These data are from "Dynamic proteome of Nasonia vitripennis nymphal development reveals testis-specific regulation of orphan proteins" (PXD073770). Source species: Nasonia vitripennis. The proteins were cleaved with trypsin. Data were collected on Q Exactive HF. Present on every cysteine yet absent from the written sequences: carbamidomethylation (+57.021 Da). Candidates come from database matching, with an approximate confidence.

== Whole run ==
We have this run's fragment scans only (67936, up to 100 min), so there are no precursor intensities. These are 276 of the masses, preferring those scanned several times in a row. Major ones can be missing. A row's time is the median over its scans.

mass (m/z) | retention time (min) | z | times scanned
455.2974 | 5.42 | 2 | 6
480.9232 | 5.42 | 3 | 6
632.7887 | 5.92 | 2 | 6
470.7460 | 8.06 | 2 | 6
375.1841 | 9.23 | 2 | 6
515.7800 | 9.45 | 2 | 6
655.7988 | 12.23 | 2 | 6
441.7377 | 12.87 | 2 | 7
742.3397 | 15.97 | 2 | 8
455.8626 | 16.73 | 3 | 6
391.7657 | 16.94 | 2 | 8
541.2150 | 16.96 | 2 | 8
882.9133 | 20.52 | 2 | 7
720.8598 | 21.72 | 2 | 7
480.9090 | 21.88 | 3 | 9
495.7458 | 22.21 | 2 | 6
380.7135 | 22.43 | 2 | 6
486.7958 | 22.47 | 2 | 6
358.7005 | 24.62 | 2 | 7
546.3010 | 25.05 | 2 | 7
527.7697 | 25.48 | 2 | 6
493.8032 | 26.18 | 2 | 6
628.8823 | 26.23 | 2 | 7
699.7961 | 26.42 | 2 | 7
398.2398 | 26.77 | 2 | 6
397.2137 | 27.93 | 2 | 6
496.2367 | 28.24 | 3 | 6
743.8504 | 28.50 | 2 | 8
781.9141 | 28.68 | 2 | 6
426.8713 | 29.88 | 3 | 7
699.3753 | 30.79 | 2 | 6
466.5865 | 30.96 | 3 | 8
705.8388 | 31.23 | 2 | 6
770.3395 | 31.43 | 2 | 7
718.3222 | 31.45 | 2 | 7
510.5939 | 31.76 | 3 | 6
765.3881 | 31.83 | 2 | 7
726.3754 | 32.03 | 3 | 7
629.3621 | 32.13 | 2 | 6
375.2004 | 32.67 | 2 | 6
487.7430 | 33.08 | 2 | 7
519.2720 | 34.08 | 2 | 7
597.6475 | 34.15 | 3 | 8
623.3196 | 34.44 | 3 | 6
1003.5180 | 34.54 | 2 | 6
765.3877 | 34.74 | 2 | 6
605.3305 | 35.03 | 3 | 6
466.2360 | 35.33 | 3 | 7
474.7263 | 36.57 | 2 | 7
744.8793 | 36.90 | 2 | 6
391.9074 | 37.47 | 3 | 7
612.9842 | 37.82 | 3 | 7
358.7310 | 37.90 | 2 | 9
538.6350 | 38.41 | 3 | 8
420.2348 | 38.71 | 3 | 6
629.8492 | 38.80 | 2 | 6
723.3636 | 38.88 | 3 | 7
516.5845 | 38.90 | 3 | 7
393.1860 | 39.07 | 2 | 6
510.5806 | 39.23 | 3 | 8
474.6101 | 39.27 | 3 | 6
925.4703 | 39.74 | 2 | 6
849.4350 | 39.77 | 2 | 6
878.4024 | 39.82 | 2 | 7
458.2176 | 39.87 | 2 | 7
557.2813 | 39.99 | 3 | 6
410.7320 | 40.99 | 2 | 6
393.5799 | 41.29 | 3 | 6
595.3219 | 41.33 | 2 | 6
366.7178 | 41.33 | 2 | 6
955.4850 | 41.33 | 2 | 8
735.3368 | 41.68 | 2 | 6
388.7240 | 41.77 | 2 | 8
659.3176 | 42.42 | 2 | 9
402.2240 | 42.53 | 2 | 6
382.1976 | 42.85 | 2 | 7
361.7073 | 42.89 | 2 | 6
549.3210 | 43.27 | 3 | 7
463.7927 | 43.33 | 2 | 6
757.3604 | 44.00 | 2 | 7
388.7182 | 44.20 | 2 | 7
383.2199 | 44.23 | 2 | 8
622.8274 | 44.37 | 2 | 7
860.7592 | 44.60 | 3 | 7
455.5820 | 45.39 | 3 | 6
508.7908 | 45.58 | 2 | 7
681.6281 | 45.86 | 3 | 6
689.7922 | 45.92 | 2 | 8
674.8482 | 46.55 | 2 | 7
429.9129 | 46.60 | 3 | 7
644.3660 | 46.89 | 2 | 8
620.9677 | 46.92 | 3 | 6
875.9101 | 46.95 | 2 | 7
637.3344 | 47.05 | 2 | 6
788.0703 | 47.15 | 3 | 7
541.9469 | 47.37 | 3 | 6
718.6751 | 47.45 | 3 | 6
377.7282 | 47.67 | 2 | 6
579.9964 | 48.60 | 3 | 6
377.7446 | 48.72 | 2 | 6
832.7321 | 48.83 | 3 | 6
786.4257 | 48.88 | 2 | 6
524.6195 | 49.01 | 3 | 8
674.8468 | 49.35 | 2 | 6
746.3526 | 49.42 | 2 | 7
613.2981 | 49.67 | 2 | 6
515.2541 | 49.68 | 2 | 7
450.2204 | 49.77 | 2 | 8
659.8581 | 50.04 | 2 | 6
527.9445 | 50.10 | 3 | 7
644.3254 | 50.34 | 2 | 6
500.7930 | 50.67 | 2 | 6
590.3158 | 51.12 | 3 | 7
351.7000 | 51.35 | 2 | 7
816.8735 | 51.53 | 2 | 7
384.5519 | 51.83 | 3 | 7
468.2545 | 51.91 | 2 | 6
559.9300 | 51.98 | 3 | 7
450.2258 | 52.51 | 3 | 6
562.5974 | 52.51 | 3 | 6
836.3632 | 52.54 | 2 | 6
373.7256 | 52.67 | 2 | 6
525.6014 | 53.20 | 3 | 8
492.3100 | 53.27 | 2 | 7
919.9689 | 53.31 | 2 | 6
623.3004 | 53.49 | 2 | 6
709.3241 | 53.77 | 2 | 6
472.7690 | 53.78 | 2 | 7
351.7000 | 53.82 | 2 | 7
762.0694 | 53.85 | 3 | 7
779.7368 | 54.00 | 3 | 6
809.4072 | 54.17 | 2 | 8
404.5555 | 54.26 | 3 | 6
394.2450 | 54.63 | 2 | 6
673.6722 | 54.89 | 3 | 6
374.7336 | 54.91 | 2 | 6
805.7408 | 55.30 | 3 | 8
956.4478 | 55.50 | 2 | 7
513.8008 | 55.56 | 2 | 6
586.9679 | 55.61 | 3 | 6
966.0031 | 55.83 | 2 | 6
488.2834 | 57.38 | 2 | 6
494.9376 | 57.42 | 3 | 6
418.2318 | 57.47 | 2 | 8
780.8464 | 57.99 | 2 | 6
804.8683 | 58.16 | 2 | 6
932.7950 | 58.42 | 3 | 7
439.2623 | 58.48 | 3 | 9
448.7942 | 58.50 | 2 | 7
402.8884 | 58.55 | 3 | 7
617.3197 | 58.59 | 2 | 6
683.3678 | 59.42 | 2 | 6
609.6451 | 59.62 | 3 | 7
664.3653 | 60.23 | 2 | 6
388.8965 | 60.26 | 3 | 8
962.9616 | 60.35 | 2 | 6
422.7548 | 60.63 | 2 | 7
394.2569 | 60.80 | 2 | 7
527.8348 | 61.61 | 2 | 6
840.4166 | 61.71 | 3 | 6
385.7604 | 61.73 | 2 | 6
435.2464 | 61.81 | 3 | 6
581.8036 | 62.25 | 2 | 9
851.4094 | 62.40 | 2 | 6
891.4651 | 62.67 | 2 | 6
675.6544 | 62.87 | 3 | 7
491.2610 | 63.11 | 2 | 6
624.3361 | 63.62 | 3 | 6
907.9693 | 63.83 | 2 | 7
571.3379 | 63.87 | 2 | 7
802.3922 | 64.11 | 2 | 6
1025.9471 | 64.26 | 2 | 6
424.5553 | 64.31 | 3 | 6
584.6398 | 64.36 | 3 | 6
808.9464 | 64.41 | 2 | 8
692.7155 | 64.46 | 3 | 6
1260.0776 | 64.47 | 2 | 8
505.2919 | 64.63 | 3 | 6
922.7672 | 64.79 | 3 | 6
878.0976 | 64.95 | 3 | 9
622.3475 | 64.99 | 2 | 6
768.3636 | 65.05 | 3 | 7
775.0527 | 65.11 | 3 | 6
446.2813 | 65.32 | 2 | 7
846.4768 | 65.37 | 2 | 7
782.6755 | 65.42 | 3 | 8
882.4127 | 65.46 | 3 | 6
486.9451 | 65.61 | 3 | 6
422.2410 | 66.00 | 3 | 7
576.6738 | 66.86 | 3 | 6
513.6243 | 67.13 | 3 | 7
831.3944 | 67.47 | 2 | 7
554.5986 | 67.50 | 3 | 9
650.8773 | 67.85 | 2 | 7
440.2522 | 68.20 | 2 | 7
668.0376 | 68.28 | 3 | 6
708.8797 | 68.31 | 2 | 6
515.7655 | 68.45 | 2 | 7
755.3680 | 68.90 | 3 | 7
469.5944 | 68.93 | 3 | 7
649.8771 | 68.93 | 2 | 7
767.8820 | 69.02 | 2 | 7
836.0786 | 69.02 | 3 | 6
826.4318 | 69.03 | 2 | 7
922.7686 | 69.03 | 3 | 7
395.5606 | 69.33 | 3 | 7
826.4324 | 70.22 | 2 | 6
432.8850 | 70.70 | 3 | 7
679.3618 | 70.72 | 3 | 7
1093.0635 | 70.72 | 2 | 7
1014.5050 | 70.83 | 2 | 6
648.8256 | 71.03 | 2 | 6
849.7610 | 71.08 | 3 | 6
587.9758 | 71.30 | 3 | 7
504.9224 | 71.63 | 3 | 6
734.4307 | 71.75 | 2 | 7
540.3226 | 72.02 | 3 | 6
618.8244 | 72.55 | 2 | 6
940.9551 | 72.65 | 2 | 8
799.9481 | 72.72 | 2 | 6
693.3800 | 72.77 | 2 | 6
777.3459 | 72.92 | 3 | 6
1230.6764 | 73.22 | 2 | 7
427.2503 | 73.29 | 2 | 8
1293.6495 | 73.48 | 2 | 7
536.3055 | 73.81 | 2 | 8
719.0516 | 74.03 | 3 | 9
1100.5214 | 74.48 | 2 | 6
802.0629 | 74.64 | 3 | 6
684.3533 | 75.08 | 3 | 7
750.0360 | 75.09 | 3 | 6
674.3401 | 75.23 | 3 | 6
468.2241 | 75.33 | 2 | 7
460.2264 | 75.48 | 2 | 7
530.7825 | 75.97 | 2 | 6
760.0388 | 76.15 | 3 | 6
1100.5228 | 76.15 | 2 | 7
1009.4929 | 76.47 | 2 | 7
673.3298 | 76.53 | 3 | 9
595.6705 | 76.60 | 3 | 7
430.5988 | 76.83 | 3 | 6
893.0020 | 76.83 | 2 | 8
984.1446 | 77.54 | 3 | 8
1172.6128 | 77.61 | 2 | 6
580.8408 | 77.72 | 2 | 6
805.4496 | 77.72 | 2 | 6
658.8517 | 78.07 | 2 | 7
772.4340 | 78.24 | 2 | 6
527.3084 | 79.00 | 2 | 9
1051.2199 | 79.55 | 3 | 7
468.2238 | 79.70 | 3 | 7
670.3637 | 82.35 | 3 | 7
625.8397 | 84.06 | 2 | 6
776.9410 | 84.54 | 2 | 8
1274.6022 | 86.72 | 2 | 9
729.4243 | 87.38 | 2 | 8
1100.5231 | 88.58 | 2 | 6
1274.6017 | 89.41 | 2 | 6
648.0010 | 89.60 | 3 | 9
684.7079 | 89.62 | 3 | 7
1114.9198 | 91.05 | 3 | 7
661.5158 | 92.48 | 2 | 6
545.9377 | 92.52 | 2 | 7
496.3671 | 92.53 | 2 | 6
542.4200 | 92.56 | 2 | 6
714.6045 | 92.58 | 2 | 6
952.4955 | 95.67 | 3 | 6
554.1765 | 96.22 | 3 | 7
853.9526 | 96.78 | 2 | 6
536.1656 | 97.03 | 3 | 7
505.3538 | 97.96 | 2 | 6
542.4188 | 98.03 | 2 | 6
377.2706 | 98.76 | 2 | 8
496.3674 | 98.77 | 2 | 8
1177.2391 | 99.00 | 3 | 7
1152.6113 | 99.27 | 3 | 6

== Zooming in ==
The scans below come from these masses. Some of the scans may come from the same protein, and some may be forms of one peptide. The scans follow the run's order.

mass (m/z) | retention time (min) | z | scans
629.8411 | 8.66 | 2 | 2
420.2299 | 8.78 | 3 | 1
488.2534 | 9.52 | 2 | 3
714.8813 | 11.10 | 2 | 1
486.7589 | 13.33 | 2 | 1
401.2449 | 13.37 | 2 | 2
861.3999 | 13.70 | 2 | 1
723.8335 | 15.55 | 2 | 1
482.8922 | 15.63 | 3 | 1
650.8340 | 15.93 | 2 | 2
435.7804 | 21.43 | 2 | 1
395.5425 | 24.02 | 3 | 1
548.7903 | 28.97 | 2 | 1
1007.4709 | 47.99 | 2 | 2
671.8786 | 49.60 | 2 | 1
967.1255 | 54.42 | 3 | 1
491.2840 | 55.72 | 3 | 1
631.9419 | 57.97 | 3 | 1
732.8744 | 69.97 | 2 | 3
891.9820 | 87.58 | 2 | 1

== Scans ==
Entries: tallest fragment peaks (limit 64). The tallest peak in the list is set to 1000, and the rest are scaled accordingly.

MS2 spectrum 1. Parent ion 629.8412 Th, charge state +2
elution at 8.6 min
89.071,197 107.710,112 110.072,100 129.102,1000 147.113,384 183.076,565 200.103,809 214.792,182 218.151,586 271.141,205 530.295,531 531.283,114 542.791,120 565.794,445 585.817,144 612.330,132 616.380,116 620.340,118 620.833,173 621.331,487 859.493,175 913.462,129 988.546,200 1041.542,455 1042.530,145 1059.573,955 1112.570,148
Match: AQAEKDRLEAK (prob. 99%)
Peak identities:
| m/z | ion |
|---|---|
| 129.102 | y1-H2O |
| 147.113 | y1 |
| 183.076 | b2-NH3 |
| 200.103 | b2 |
| 218.151 | y2 |
| 271.141 | b3 |
| 530.295 | y9 2+ |
| 616.380 | y5 |
| 620.833 | parent-H2O 2+ |
| 621.331 | parent-NH3 2+ |
| 988.546 | y8 |
| 1041.542 | b9 |
| 1059.573 | y9 |
| 1112.570 | b10 |

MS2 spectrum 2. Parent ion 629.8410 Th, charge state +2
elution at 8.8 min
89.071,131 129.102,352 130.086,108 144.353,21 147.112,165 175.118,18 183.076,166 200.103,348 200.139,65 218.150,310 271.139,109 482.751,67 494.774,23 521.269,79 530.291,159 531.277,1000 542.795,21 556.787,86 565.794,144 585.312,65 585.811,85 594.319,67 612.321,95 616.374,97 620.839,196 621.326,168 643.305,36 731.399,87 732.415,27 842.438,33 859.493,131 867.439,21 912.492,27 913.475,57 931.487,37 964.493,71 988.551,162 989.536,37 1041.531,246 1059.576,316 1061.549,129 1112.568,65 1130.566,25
Same precursor as scan 1 and at about the same time. Recurring here: that scan's b9, b10, y1, y2, y5, y8, y9 and y9 2+.
Match: AQAEKDRLEAK (prob. 99%)
Peak identities:
| m/z | ion |
|---|---|
| 129.102 | y1-H2O |
| 130.086 | y1-NH3 |
| 147.112 | y1 |
| 183.076 | b2-NH3 |
| 200.103 | b2 |
| 200.139 | y2-H2O |
| 218.150 | y2 |
| 271.139 | b3 |
| 494.774 | y8 2+ |
| 521.269 | b9 2+ |
| 530.291 | y9 2+ |
| 556.787 | b10 2+ |
| 585.312 | y10-H2O 2+ |
| 585.811 | y10-NH3 2+ |
| 594.319 | y10 2+ |
| 616.374 | y5 |
| 620.839 | parent-H2O 2+ |
| 621.326 | parent-NH3 2+ |
| 643.305 | b6 |
| 731.399 | y6 |
| 859.493 | y7 |
| 912.492 | b8 |
| 988.551 | y8 |
| 1041.531 | b9 |
| 1059.576 | y9 |
| 1112.568 | b10 |

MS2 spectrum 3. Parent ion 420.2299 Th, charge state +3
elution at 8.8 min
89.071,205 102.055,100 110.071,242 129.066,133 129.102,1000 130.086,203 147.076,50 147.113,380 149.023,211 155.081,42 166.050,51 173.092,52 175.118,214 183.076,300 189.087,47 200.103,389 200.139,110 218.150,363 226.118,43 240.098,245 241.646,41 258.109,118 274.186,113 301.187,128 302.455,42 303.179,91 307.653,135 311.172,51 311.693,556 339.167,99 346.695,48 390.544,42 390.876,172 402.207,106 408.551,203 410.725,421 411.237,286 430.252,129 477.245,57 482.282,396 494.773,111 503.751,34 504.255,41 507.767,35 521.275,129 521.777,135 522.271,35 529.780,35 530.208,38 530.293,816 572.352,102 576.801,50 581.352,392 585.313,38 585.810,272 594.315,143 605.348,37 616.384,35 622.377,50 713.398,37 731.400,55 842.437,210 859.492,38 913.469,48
Same neutral mass as scan 1, in a different charge state and at about the same time. Shared peaks include that scan's b2, y1, y2, y5 and y9 2+.
Match: AQAEKDRLEAK (prob. 99%)
Peak identities:
| m/z | ion |
|---|---|
| 102.055 | imm E |
| 129.102 | y1-H2O |
| 130.086 | y1-NH3 |
| 147.113 | y1 |
| 183.076 | b2-NH3 |
| 200.103 | b2 |
| 200.139 | y2-H2O |
| 218.150 | y2 |
| 430.252 | y7 2+ |
| 494.773 | y8 2+ |
| 521.275 | b9 2+ |
| 521.777 | y9-NH3 2+ |
| 530.293 | y9 2+ |
| 585.313 | y10-H2O 2+ |
| 585.810 | y10-NH3 2+ |
| 594.315 | y10 2+ |
| 616.384 | y5 |
| 713.398 | y6-H2O |
| 731.400 | y6 |
| 859.492 | y7 |

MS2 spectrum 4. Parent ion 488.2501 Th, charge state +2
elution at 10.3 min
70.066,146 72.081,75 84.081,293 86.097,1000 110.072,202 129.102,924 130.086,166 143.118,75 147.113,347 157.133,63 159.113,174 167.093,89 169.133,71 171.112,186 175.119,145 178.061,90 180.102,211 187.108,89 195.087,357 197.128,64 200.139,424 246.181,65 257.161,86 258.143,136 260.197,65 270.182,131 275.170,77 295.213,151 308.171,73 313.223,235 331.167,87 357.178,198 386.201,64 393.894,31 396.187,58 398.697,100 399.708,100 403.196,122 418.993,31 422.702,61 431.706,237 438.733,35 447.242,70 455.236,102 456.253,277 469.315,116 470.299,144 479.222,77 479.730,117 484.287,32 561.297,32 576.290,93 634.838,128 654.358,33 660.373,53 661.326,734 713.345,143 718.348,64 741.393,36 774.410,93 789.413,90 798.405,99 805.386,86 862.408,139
Match: LGSSM(+15.99)HSIK (prob. 99%)
Peak identities:
| m/z | ion |
|---|---|
| 84.081 | imm K-NH3 |
| 86.097 | imm L/I |
| 110.072 | imm H |
| 129.102 | y1-H2O |
| 130.086 | y1-NH3 |
| 143.118 | a2 |
| 147.113 | y1 |
| 171.112 | b2 |
| 258.143 | b3 |
| 260.197 | y2 |
| 399.708 | y8-CH4SO 2+ |
| 403.196 | y7 2+ |
| 422.702 | y8-H2O 2+ |
| 431.706 | y8 2+ |
| 456.253 | parent-CH4SO 2+ |
| 479.730 | parent-NH3 2+ |
| 484.287 | y4 |
| 654.358 | y6-CH4SO |
| 718.348 | y6 |
| 798.405 | y8-CH4SO |
| 805.386 | y7 |
| 862.408 | y8 |

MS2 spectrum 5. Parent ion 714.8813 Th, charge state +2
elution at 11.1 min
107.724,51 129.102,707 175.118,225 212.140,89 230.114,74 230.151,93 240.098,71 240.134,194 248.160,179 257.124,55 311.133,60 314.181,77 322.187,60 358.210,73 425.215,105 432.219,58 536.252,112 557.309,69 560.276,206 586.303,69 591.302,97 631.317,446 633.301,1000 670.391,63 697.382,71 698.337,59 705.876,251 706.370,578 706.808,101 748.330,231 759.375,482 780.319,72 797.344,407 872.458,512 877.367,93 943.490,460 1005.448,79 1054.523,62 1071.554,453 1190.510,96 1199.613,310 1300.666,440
Match: KTQQALQAQQER (prob. 99%)
Peak identities:
| m/z | ion |
|---|---|
| 175.118 | y1 |
| 212.140 | b2-H2O |
| 230.114 | TQ internal |
| 230.151 | b2 |
| 257.124 | QQ internal |
| 358.210 | b3 |
| 432.219 | y3 |
| 557.309 | b5 |
| 560.276 | y4 |
| 591.302 | y10-H2O 2+ |
| 631.317 | y5 |
| 670.391 | b6 |
| 705.876 | parent-H2O 2+ |
| 706.370 | parent-NH3 2+ |
| 759.375 | y6 |
| 872.458 | y7 |
| 943.490 | y8 |
| 1054.523 | y9-NH3 |
| 1071.554 | y9 |
| 1199.613 | y10 |
| 1300.666 | y11 |

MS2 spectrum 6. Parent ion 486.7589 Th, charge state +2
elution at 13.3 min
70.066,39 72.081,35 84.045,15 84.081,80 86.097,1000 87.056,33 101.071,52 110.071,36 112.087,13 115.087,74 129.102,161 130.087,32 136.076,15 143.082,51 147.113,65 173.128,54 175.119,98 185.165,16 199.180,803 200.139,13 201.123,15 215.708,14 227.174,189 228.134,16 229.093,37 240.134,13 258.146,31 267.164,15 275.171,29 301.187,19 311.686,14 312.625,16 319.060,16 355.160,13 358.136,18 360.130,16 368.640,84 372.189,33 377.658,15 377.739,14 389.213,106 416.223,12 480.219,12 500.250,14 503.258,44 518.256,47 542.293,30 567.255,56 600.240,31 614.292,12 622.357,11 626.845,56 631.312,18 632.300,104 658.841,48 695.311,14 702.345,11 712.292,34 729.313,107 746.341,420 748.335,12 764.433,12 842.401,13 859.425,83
Match: LLNNENQK (prob. 99%)
Peak identities:
| m/z | ion |
|---|---|
| 84.045 | imm E-H2O |
| 84.081 | imm K-NH3 |
| 86.097 | imm L/I |
| 87.056 | imm N |
| 101.071 | imm Q |
| 129.102 | y1-H2O |
| 130.087 | y1-NH3 |
| 147.113 | y1 |
| 199.180 | a2 |
| 200.139 | LN-CO internal |
| 227.174 | b2 |
| 228.134 | LN internal |
| 229.093 | NN internal |
| 258.146 | y2-NH3 |
| 275.171 | y2 |
| 358.136 | NNE internal |
| 372.189 | y3-NH3 |
| 389.213 | y3 |
| 500.250 | y4-H2O |
| 518.256 | y4 |
| 614.292 | y5-H2O |
| 632.300 | y5 |
| 729.313 | y6-NH3 |
| 746.341 | y6 |
| 842.401 | y7-NH3 |
| 859.425 | y7 |

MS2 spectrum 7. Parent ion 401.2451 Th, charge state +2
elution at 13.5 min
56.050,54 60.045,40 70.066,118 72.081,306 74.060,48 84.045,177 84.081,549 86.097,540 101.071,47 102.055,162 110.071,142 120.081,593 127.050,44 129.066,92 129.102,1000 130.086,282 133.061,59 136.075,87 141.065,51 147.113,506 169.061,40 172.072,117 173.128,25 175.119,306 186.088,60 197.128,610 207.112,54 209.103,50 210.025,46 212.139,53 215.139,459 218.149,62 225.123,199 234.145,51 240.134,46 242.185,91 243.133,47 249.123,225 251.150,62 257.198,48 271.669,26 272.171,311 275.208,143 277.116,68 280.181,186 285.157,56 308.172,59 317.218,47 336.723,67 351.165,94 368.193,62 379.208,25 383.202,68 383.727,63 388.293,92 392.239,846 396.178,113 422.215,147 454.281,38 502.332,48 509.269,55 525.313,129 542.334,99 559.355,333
Match: ELGNLKK (prob. 50%); or EIGNLKK (prob. 50%)
Peak identities, assuming the first:
| m/z | ion |
|---|---|
| 84.045 | imm E-H2O |
| 84.081 | imm K-NH3 |
| 86.097 | imm L/I |
| 102.055 | a1 |
| 129.102 | y1-H2O |
| 130.086 | y1-NH3 |
| 147.113 | y1 |
| 215.139 | a2 |
| 225.123 | b2-H2O |
| 243.133 | b2 |
| 257.198 | y2-H2O |
| 271.669 | y5-NH3 2+ |
| 275.208 | y2 |
| 280.181 | y5 2+ |
| 285.157 | LGN internal |
| 336.723 | y6 2+ |
| 388.293 | y3 |
| 392.239 | parent-H2O 2+ |
| 502.332 | y4 |
| 509.269 | b5-H2O |
| 542.334 | y5-NH3 |
| 559.355 | y5 |

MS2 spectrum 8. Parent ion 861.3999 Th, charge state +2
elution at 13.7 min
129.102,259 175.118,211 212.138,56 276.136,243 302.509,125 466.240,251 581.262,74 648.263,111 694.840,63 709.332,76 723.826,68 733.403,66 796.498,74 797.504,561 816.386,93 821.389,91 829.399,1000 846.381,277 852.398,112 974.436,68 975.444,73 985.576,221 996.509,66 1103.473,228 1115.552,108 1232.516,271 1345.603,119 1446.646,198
Match: M(+15.99)KTLEEQHQDYQR (prob. 99%)
Peak identities:
| m/z | ion |
|---|---|
| 175.118 | y1 |
| 212.138 | b2-CH4SO |
| 276.136 | b2 |
| 466.240 | y3 |
| 581.262 | y4 |
| 709.332 | y5 |
| 723.826 | y11 2+ |
| 829.399 | parent-CH4SO 2+ |
| 846.381 | y6 |
| 852.398 | parent-H2O 2+ |
| 974.436 | y7 |
| 975.444 | y7 isotope |
| 1103.473 | y8 |
| 1232.516 | y9 |
| 1345.603 | y10 |
| 1446.646 | y11 |

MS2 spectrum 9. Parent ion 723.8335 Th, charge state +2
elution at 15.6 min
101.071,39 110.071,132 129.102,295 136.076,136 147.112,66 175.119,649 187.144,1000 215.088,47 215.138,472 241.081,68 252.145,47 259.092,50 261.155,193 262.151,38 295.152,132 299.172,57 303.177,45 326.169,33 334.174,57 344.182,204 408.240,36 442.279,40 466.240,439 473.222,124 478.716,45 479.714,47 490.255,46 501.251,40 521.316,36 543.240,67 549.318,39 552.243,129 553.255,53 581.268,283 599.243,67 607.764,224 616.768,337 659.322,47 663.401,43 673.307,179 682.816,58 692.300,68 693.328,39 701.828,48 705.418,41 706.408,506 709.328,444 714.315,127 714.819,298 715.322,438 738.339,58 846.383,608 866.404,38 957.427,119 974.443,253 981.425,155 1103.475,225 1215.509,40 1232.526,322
Against scan 8, the neutral mass is about 275.13 Da lighter. Shared peaks include scan 8's y1, y3, y4, y5, y6, y7, y8 and y9.
Match: TLEEQHQDYQR (prob. 99%)
Peak identities:
| m/z | ion |
|---|---|
| 101.071 | imm Q |
| 110.071 | imm H |
| 136.076 | imm Y |
| 175.119 | y1 |
| 187.144 | a2 |
| 215.138 | b2 |
| 241.081 | EE-H2O internal |
| 259.092 | EE internal |
| 303.177 | y2 |
| 326.169 | b3-H2O |
| 344.182 | b3 |
| 466.240 | y3 |
| 473.222 | b4 |
| 478.716 | y7-H2O 2+ |
| 543.240 | y8-H2O 2+ |
| 552.243 | y8 2+ |
| 581.268 | y4 |
| 607.764 | y9-H2O 2+ |
| 616.768 | y9 2+ |
| 673.307 | y10 2+ |
| 692.300 | y5-NH3 |
| 709.328 | y5 |
| 714.819 | parent-H2O 2+ |
| 715.322 | parent-NH3 2+ |
| 738.339 | b6 |
| 846.383 | y6 |
| 866.404 | b7 |
| 957.427 | y7-NH3 |
| 974.443 | y7 |
| 981.425 | b8 |
| 1103.475 | y8 |
| 1215.509 | y9-NH3 |
| 1232.526 | y9 |

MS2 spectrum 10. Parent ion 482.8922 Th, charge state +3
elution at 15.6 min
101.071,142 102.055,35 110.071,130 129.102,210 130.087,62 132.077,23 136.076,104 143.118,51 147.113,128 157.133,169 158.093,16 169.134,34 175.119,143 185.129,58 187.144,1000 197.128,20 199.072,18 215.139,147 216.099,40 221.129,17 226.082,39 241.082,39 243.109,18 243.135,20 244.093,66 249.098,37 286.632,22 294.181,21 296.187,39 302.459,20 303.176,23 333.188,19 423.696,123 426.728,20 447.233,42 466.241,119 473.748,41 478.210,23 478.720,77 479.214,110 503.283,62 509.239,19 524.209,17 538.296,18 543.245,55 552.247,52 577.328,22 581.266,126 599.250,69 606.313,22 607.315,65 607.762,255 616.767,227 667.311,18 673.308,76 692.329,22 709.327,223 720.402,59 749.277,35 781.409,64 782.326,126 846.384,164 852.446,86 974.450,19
Same neutral mass as scan 9, at another charge and at about the same time. Recurring here: that scan's y3, y4, y5, y6, y7, y8 2+, y9 2+ and y10 2+.
Match: TLEEQHQDYQR (prob. 99%)
Peak identities:
| m/z | ion |
|---|---|
| 101.071 | imm Q |
| 102.055 | imm E |
| 110.071 | imm H |
| 136.076 | imm Y |
| 158.093 | y1-NH3 |
| 175.119 | y1 |
| 187.144 | a2 |
| 197.128 | b2-H2O |
| 215.139 | b2 |
| 216.099 | QD-CO internal |
| 243.135 | LE internal |
| 244.093 | QD internal |
| 303.176 | y2 |
| 423.696 | y6 2+ |
| 466.241 | y3 |
| 478.720 | y7-H2O 2+ |
| 479.214 | y7-NH3 2+ |
| 524.209 | EEQH internal |
| 543.245 | y8-H2O 2+ |
| 552.247 | y8 2+ |
| 581.266 | y4 |
| 607.762 | y9-H2O 2+ |
| 616.767 | y9 2+ |
| 673.308 | y10 2+ |
| 709.327 | y5 |
| 846.384 | y6 |
| 974.450 | y7 |

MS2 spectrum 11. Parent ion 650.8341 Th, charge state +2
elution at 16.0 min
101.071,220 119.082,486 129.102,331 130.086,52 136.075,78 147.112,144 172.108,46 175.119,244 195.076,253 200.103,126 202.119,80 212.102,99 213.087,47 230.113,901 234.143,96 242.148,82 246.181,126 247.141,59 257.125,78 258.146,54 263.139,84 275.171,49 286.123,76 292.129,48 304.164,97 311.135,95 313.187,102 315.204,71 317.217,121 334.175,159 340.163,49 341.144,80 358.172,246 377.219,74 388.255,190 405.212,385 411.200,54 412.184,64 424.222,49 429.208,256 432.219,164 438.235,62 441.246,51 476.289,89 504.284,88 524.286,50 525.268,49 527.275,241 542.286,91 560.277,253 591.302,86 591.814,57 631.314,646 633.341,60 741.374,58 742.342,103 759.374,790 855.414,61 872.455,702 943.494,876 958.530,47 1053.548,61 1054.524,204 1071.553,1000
Against scan 5, this peptide measures about 128.09 Da lighter. The peaks in common include scan 5's y1, y3, y4, y5, y6, y7, y8 and y9. Moved by the same mass: that scan's b3 to 230.113 (b2 here), b5 to 429.208 (b4 here).
Match: TQQALQAQQER (prob. 99%)
Peak identities:
| m/z | ion |
|---|---|
| 101.071 | imm Q |
| 172.108 | QA-CO internal |
| 175.119 | y1 |
| 200.103 | QA internal |
| 202.119 | a2 |
| 212.102 | b2-H2O |
| 213.087 | b2-NH3 |
| 230.113 | b2 |
| 242.148 | LQ internal |
| 257.125 | QQ internal |
| 304.164 | y2 |
| 313.187 | QAL internal |
| 340.163 | b3-H2O |
| 341.144 | b3-NH3 |
| 358.172 | b3 |
| 411.200 | b4-H2O |
| 412.184 | b4-NH3 |
| 429.208 | b4 |
| 432.219 | y3 |
| 441.246 | QQAL internal |
| 524.286 | b5-H2O |
| 525.268 | b5-NH3 |
| 527.275 | y9-H2O 2+ |
| 560.277 | y4 |
| 591.302 | y10-H2O 2+ |
| 631.314 | y5 |
| 742.342 | y6-NH3 |
| 759.374 | y6 |
| 872.455 | y7 |
| 943.494 | y8 |
| 1053.548 | y9-H2O |
| 1054.524 | y9-NH3 |
| 1071.553 | y9 |

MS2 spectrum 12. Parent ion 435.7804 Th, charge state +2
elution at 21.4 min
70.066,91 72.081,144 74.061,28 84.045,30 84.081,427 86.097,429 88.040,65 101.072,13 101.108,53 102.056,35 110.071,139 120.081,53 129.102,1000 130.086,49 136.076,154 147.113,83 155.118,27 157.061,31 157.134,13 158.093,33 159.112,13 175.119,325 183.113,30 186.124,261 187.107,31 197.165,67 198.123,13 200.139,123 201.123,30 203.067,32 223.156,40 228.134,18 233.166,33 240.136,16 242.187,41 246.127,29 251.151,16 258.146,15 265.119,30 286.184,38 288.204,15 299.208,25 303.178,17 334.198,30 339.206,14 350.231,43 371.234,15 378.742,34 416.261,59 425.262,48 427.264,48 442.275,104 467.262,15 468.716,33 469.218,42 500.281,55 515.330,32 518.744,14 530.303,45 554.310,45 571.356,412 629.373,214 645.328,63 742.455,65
Match: KINVLQR (prob. 99%)
Peak identities:
| m/z | ion |
|---|---|
| 72.081 | imm V |
| 84.045 | imm Q-NH3 |
| 84.081 | imm K-NH3 |
| 86.097 | imm L/I |
| 101.072 | imm Q |
| 101.108 | a1 |
| 158.093 | y1-NH3 |
| 175.119 | y1 |
| 242.187 | b2 |
| 303.178 | y2 |
| 339.206 | b3-NH3 |
| 416.261 | y3 |
| 427.264 | parent-NH3 2+ |
| 515.330 | y4 |
| 629.373 | y5 |
| 742.455 | y6 |

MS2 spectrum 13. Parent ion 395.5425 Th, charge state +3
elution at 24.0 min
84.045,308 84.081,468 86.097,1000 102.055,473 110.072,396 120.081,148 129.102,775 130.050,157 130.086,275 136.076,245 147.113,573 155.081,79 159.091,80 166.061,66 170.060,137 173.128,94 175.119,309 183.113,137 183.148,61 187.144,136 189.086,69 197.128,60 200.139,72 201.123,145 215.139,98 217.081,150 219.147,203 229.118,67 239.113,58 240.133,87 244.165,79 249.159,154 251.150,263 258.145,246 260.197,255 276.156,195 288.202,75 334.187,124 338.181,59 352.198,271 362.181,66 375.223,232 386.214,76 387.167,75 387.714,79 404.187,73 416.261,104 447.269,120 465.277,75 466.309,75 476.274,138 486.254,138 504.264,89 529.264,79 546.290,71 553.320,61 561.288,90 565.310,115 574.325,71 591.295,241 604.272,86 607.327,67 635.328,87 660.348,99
Match: IHTLESEVEK (prob. 99%)
Peak identities:
| m/z | ion |
|---|---|
| 84.045 | imm E-H2O |
| 84.081 | imm K-NH3 |
| 86.097 | imm L/I |
| 102.055 | imm E |
| 110.072 | imm H |
| 129.102 | y1-H2O |
| 130.086 | y1-NH3 |
| 147.113 | y1 |
| 251.150 | b2 |
| 258.145 | y2-H2O |
| 276.156 | y2 |
| 334.187 | b3-H2O |
| 352.198 | b3 |
| 375.223 | y3 |
| 447.269 | b4-H2O |
| 465.277 | b4 |
| 486.254 | y4-H2O |
| 504.264 | y4 |
| 591.295 | y5 |

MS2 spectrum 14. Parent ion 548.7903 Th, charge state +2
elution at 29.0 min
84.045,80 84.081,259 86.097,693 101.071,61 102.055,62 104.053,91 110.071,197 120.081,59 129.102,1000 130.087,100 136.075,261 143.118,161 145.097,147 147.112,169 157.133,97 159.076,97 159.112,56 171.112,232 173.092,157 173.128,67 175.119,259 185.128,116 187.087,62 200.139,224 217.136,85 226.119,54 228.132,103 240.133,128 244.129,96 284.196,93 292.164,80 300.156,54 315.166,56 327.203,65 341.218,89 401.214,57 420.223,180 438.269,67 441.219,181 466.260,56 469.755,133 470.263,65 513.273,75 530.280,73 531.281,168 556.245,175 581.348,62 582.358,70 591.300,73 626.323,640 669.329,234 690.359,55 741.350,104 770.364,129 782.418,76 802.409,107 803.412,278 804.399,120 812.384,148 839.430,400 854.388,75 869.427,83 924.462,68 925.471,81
Match: ASVGLLDHER (prob. 99%)
Peak identities:
| m/z | ion |
|---|---|
| 84.045 | imm E-H2O |
| 86.097 | imm L/I |
| 102.055 | imm E |
| 110.071 | imm H |
| 159.076 | b2 |
| 175.119 | y1 |
| 226.119 | SVG-H2O internal |
| 240.133 | b3-H2O |
| 244.129 | SVG internal |
| 284.196 | GLL internal |
| 315.166 | b4 |
| 420.223 | y7 2+ |
| 441.219 | y3 |
| 469.755 | y8 2+ |
| 513.273 | y9 2+ |
| 556.245 | y4 |
| 669.329 | y5 |
| 782.418 | y6 |
| 839.430 | y7 |

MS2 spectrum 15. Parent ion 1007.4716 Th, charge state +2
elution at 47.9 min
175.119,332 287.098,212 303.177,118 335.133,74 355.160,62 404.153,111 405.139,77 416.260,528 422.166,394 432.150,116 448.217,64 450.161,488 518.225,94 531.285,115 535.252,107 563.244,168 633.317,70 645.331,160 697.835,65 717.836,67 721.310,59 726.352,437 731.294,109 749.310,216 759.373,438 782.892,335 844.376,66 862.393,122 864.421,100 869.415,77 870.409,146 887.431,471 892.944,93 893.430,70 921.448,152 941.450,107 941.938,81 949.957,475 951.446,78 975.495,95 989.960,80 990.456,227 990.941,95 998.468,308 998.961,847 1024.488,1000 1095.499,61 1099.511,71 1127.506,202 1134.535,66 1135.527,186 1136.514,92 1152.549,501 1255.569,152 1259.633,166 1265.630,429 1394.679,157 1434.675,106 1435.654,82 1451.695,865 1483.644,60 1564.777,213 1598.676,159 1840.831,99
Match: DGGGYIGELQHQNNDLQR (prob. 99%)
Peak identities:
| m/z | ion |
|---|---|
| 175.119 | y1 |
| 287.098 | b4 |
| 303.177 | y2 |
| 335.133 | GGGY internal |
| 416.260 | y3 |
| 422.166 | a5 |
| 432.150 | b5-H2O |
| 450.161 | b5 |
| 531.285 | y4 |
| 535.252 | a6 |
| 563.244 | b6 |
| 633.317 | y10 2+ |
| 645.331 | y5 |
| 697.835 | y11 2+ |
| 717.836 | y12-NH3 2+ |
| 721.310 | a8 |
| 726.352 | y12 2+ |
| 731.294 | b8-H2O |
| 749.310 | b8 |
| 759.373 | y6 |
| 782.892 | y13 2+ |
| 844.376 | b9-H2O |
| 862.393 | b9 |
| 864.421 | y14 2+ |
| 869.415 | y7-H2O |
| 870.409 | y7-NH3 |
| 887.431 | y7 |
| 892.944 | y15 2+ |
| 921.448 | y16 2+ |
| 941.450 | y17-NH3 2+ |
| 949.957 | y17 2+ |
| 990.456 | b10 |
| 998.468 | parent-H2O 2+ |
| 998.961 | parent-NH3 2+ |
| 1024.488 | y8 |
| 1099.511 | a11 |
| 1127.506 | b11 |
| 1134.535 | y9-H2O |
| 1135.527 | y9-NH3 |
| 1152.549 | y9 |
| 1255.569 | b12 |
| 1265.630 | y10 |
| 1394.679 | y11 |
| 1434.675 | y12-NH3 |
| 1451.695 | y12 |
| 1483.644 | b14 |
| 1564.777 | y13 |
| 1598.676 | b15 |

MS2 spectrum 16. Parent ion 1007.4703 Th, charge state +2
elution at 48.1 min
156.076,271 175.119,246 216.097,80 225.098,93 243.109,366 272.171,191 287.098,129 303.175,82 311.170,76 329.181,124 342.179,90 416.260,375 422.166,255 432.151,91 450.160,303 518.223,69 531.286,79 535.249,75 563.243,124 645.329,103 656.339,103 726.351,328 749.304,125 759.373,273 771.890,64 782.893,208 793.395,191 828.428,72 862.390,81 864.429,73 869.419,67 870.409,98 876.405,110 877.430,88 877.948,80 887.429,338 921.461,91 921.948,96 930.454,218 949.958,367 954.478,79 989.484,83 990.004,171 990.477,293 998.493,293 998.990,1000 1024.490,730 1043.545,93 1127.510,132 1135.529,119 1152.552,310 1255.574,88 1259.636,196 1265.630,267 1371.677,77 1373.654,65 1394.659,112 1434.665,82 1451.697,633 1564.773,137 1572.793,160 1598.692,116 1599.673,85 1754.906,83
The same precursor as scan 15 and at about the same time. Shared peaks include scan 15's y10, y11, y12, y12 2+, y13, y13 2+, y14 2+ and y17 2+.
Match: DGGGYIGELQHQNNDLQR (prob. 99%)
Peak identities:
| m/z | ion |
|---|---|
| 175.119 | y1 |
| 243.109 | QN internal |
| 287.098 | b4 |
| 303.175 | y2 |
| 416.260 | y3 |
| 422.166 | a5 |
| 432.151 | b5-H2O |
| 450.160 | b5 |
| 531.286 | y4 |
| 535.249 | a6 |
| 563.243 | b6 |
| 645.329 | y5 |
| 726.351 | y12 2+ |
| 749.304 | b8 |
| 759.373 | y6 |
| 782.893 | y13 2+ |
| 862.390 | b9 |
| 864.429 | y14 2+ |
| 869.419 | y7-H2O |
| 870.409 | y7-NH3 |
| 887.429 | y7 |
| 949.958 | y17 2+ |
| 1024.490 | y8 |
| 1127.510 | b11 |
| 1135.529 | y9-NH3 |
| 1152.552 | y9 |
| 1255.574 | b12 |
| 1265.630 | y10 |
| 1394.659 | y11 |
| 1434.665 | y12-NH3 |
| 1451.697 | y12 |
| 1564.773 | y13 |
| 1598.692 | b15 |

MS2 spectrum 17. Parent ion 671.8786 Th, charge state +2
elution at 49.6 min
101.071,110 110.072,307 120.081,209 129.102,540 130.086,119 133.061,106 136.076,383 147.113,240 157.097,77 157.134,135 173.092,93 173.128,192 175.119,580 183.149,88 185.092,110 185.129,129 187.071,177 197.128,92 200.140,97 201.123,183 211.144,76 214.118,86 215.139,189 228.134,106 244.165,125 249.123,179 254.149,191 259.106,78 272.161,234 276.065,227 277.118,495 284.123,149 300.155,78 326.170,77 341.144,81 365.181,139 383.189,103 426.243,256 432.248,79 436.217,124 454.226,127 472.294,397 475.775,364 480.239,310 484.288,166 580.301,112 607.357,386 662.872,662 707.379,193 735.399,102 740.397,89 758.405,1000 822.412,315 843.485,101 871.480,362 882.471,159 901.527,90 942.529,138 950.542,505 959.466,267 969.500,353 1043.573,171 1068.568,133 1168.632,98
Match: EFVPIREPLSR (prob. 99%)
Peak identities:
| m/z | ion |
|---|---|
| 120.081 | imm F |
| 175.119 | y1 |
| 249.123 | a2 |
| 259.106 | b2-H2O |
| 277.118 | b2 |
| 475.775 | y8-NH3 2+ |
| 484.288 | y8 2+ |
| 607.357 | y10 2+ |
| 662.872 | parent-H2O 2+ |
| 950.542 | y8-NH3 |
| 1168.632 | b10 |

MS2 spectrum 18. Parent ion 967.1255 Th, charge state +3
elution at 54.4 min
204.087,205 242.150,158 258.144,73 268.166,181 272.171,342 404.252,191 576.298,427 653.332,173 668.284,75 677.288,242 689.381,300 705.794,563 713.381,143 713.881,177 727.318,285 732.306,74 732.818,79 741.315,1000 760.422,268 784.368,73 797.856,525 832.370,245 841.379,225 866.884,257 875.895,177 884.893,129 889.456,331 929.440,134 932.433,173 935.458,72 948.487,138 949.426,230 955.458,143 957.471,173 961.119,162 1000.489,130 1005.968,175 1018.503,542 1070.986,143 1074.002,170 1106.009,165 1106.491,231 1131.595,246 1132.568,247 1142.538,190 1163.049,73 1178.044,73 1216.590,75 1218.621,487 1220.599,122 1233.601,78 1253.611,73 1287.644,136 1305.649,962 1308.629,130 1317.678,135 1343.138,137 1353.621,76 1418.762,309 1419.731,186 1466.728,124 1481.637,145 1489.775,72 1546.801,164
Match: LTAMQAHHCSSEGALSSLEEAIGDKEK (prob. 99%)
Peak identities:
| m/z | ion |
|---|---|
| 242.150 | GAL internal |
| 258.144 | y2-H2O |
| 268.166 | b3-H2O |
| 404.252 | y3 |
| 576.298 | y5 |
| 653.332 | y12 2+ |
| 668.284 | b12-H2O 2+ |
| 677.288 | b12 2+ |
| 689.381 | y6 |
| 705.794 | b13 2+ |
| 732.306 | b14-H2O 2+ |
| 741.315 | b14 2+ |
| 760.422 | y7 |
| 797.856 | b15 2+ |
| 832.370 | b16-H2O 2+ |
| 841.379 | b16 2+ |
| 875.895 | b17-H2O 2+ |
| 884.893 | b17 2+ |
| 889.456 | y8 |
| 932.433 | b18-H2O 2+ |
| 961.119 | parent-H2O 3+ |
| 1000.489 | y9-H2O |
| 1005.968 | b19 2+ |
| 1018.503 | y9 |
| 1074.002 | y20 2+ |
| 1106.009 | b21 2+ |
| 1131.595 | y10 |
| 1142.538 | y21 2+ |
| 1178.044 | y22 2+ |
| 1218.621 | y11 |
| 1287.644 | y12-H2O |
| 1305.649 | y12 |
| 1343.138 | y25 2+ |
| 1418.762 | y13 |
| 1481.637 | b14 |
| 1489.775 | y14 |
| 1546.801 | y15 |

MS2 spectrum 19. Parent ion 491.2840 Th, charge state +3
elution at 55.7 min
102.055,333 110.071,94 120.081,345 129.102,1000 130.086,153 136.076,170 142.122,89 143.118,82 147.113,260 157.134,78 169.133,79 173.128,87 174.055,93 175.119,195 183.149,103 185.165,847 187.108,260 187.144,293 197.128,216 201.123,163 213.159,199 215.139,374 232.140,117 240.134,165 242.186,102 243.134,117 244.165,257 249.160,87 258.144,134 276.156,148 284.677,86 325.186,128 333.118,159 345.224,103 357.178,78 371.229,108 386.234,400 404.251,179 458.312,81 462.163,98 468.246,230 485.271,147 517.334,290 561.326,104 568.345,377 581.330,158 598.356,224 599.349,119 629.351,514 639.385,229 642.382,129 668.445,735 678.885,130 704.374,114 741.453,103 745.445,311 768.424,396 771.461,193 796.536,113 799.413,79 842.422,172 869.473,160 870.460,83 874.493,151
Match: KIENLEDLLKEK (prob. 99%)
Peak identities:
| m/z | ion |
|---|---|
| 102.055 | imm E |
| 129.102 | y1-H2O |
| 130.086 | y1-NH3 |
| 147.113 | y1 |
| 242.186 | b2 |
| 258.144 | y2-H2O |
| 276.156 | y2 |
| 357.178 | IEN internal |
| 371.229 | b3 |
| 404.251 | y3 |
| 468.246 | b4-NH3 |
| 485.271 | b4 |
| 517.334 | y4 |
| 581.330 | b5-NH3 |
| 598.356 | b5 |
| 745.445 | y6 |
| 842.422 | b7 |
| 874.493 | y7 |

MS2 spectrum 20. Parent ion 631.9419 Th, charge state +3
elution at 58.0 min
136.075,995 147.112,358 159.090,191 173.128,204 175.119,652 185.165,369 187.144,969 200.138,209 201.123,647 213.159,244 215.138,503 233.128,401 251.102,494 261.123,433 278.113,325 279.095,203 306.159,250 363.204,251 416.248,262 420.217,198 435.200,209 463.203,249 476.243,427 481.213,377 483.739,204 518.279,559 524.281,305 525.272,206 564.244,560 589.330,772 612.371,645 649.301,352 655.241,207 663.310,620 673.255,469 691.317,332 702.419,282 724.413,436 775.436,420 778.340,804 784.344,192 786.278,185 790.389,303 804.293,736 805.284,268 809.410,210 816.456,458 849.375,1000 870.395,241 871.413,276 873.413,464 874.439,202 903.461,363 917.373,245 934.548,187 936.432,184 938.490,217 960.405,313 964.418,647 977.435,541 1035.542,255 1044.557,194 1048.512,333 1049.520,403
Match: EEHYNMLQADVEEMR (prob. 99%)
Peak identities:
| m/z | ion |
|---|---|
| 136.075 | imm Y |
| 175.119 | y1 |
| 306.159 | y2 |
| 435.200 | y3 |
| 564.244 | y4 |
| 655.241 | b5-H2O |
| 663.310 | y5 |
| 673.255 | b5 |
| 778.340 | y6 |
| 786.278 | b6-H2O |
| 804.293 | b6 |
| 849.375 | y7 |
| 917.373 | b7 |
| 960.405 | y8-NH3 |
| 977.435 | y8 |
Looks chimeric with: HAGQSPAEADLNLLETAR, charge 3, m/z 631.65; its peaks: y4 476.243, b5 481.213, y5 589.330, b7 649.301, y7 816.456

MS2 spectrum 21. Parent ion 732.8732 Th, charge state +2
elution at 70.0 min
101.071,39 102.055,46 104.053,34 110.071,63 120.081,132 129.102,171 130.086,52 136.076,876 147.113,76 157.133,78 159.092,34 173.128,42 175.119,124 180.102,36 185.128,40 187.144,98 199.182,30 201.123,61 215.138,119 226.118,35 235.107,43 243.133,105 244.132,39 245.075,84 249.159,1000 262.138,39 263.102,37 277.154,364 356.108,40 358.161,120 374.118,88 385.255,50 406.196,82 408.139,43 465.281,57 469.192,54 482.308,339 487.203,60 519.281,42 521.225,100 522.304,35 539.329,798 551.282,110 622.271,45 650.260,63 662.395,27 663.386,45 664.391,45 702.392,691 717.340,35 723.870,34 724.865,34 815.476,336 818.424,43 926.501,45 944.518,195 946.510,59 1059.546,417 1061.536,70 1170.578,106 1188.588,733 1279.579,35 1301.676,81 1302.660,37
Match: YLEDELYGPPLR (prob. 99%)
Peak identities:
| m/z | ion |
|---|---|
| 102.055 | imm E |
| 136.076 | imm Y |
| 175.119 | y1 |
| 215.138 | LE-CO internal |
| 243.133 | LE internal |
| 245.075 | ED internal |
| 249.159 | a2 |
| 277.154 | b2 |
| 356.108 | EDE-H2O internal |
| 358.161 | LED internal |
| 374.118 | EDE internal |
| 385.255 | y3 |
| 406.196 | b3 |
| 465.281 | y4-NH3 |
| 482.308 | y4 |
| 487.203 | LEDE internal |
| 521.225 | b4 |
| 522.304 | y5-NH3 |
| 539.329 | y5 |
| 622.271 | a5 |
| 650.260 | b5 |
| 702.392 | y6 |
| 723.870 | parent-H2O 2+ |
| 815.476 | y7 |
| 926.501 | y8-H2O |
| 944.518 | y8 |
| 1059.546 | y9 |
| 1170.578 | y10-H2O |
| 1188.588 | y10 |
| 1301.676 | y11 |

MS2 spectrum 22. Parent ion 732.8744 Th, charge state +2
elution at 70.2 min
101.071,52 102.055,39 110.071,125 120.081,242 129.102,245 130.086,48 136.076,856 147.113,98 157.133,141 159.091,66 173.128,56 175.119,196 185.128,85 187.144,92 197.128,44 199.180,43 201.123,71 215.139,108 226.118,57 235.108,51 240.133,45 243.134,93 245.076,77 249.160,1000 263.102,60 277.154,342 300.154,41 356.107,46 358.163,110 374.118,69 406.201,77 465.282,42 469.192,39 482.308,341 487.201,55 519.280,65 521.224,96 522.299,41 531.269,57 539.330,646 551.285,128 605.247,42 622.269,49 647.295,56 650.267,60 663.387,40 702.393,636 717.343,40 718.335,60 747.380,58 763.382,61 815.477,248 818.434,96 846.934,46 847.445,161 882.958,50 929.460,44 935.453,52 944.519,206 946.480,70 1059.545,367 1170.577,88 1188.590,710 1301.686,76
Same precursor as scan 21 and at about the same time. Recurring here: that scan's y1, y4, y5, y6, y7, y8, y9 and y10.
Match: YLEDELYGPPLR (prob. 99%)
Peak identities:
| m/z | ion |
|---|---|
| 102.055 | imm E |
| 136.076 | imm Y |
| 175.119 | y1 |
| 215.139 | LE-CO internal |
| 243.134 | LE internal |
| 245.076 | ED internal |
| 249.160 | a2 |
| 277.154 | b2 |
| 356.107 | EDE-H2O internal |
| 358.163 | LED internal |
| 374.118 | EDE internal |
| 406.201 | b3 |
| 465.282 | y4-NH3 |
| 482.308 | y4 |
| 487.201 | LEDE internal |
| 521.224 | b4 |
| 522.299 | y5-NH3 |
| 539.330 | y5 |
| 622.269 | a5 |
| 650.267 | b5 |
| 702.393 | y6 |
| 815.477 | y7 |
| 944.519 | y8 |
| 1059.545 | y9 |
| 1170.577 | y10-H2O |
| 1188.590 | y10 |

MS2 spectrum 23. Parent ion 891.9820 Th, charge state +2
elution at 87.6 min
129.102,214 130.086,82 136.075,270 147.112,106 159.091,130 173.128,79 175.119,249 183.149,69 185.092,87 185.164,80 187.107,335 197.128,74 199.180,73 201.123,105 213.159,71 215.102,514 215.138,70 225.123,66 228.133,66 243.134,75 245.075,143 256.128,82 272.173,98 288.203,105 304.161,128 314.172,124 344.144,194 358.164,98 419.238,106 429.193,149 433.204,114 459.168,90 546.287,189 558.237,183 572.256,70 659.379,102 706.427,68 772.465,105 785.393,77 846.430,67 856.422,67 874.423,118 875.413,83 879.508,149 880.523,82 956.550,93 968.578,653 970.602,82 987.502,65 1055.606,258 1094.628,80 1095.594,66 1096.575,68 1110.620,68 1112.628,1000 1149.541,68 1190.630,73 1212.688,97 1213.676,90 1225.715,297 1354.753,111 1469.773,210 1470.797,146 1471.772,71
Match: DVVDELGSPVLLLEER (prob. 99%)
Peak identities:
| m/z | ion |
|---|---|
| 175.119 | y1 |
| 185.092 | SP internal |
| 185.164 | VL-CO internal |
| 187.107 | a2 |
| 197.128 | PV internal |
| 213.159 | VL internal |
| 215.102 | b2 |
| 215.138 | EL-CO internal |
| 225.123 | EL-H2O internal |
| 243.134 | EL internal |
| 245.075 | DE internal |
| 304.161 | y2 |
| 314.172 | b3 |
| 344.144 | VDE internal |
| 429.193 | b4 |
| 433.204 | y3 |
| 546.287 | y4 |
| 558.237 | b5 |
| 659.379 | y5 |
| 772.465 | y6 |
| 968.578 | y8 |
| 1055.606 | y9 |
| 1094.628 | y10-H2O |
| 1095.594 | y10-NH3 |
| 1112.628 | y10 |
| 1225.715 | y11 |
| 1354.753 | y12 |
| 1469.773 | y13 |

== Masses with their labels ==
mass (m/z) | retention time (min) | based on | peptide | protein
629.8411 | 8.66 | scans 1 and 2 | AQAEKDRLEAK | Trichohyalin (A0A7M7IVG6)
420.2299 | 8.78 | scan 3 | AQAEKDRLEAK | Trichohyalin (A0A7M7IVG6)
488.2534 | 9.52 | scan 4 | LGSSM(+15.99)HSIK | Trichohyalin (A0A7M7IVG6)
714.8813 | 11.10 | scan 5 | KTQQALQAQQER | Trichohyalin (A0A7M7IVG6)
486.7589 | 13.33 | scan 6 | LLNNENQK | Trichohyalin (A0A7M7IVG6)
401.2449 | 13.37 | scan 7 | ELGNLKK (I or L uncertain) | Trichohyalin (A0A7M7IVG6)
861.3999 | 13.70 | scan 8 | M(+15.99)KTLEEQHQDYQR | Trichohyalin (A0A7M7IVG6)
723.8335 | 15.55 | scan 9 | TLEEQHQDYQR | Trichohyalin (A0A7M7IVG6)
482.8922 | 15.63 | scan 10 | TLEEQHQDYQR | Trichohyalin (A0A7M7IVG6)
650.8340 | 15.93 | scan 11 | TQQALQAQQER | Trichohyalin (A0A7M7IVG6)
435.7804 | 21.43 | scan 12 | KINVLQR | Trichohyalin (A0A7M7IVG6)
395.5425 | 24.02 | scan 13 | IHTLESEVEK | Trichohyalin (A0A7M7IVG6)
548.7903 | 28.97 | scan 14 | ASVGLLDHER | Trichohyalin (A0A7M7IVG6)
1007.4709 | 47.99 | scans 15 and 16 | DGGGYIGELQHQNNDLQR | Trichohyalin (A0A7M7IVG6)
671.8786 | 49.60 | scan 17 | EFVPIREPLSR | Trichohyalin (A0A7M7IVG6)
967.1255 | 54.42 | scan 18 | LTAMQAHHCSSEGALSSLEEAIGDKEK | Trichohyalin (A0A7M7IVG6)
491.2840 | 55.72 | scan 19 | KIENLEDLLKEK | Trichohyalin (A0A7M7IVG6)
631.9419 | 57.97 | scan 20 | EEHYNMLQADVEEMR | Trichohyalin (A0A7M7IVG6)
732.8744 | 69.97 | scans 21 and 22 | YLEDELYGPPLR | Trichohyalin (A0A7M7IVG6)
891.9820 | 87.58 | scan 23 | DVVDELGSPVLLLEER | Trichohyalin (A0A7M7IVG6)

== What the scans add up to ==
- Scans 1, 2, 3, 4, 5, 6, 7, 8, 9, 10, 11, 12, 13, 14, 15, 16, 17, 18, 19, 20, 21, 22 and 23: 18 peptides of Trichohyalin (100123358, A0A7M7IVG6). These scans cover residues 121-136, 169-189, 194-205, 220-244, 253-261, 291-298, 513-525, 538-552, 565-576, 596-614, 625-651, 685-694 and 702-712 of its 1961 residues.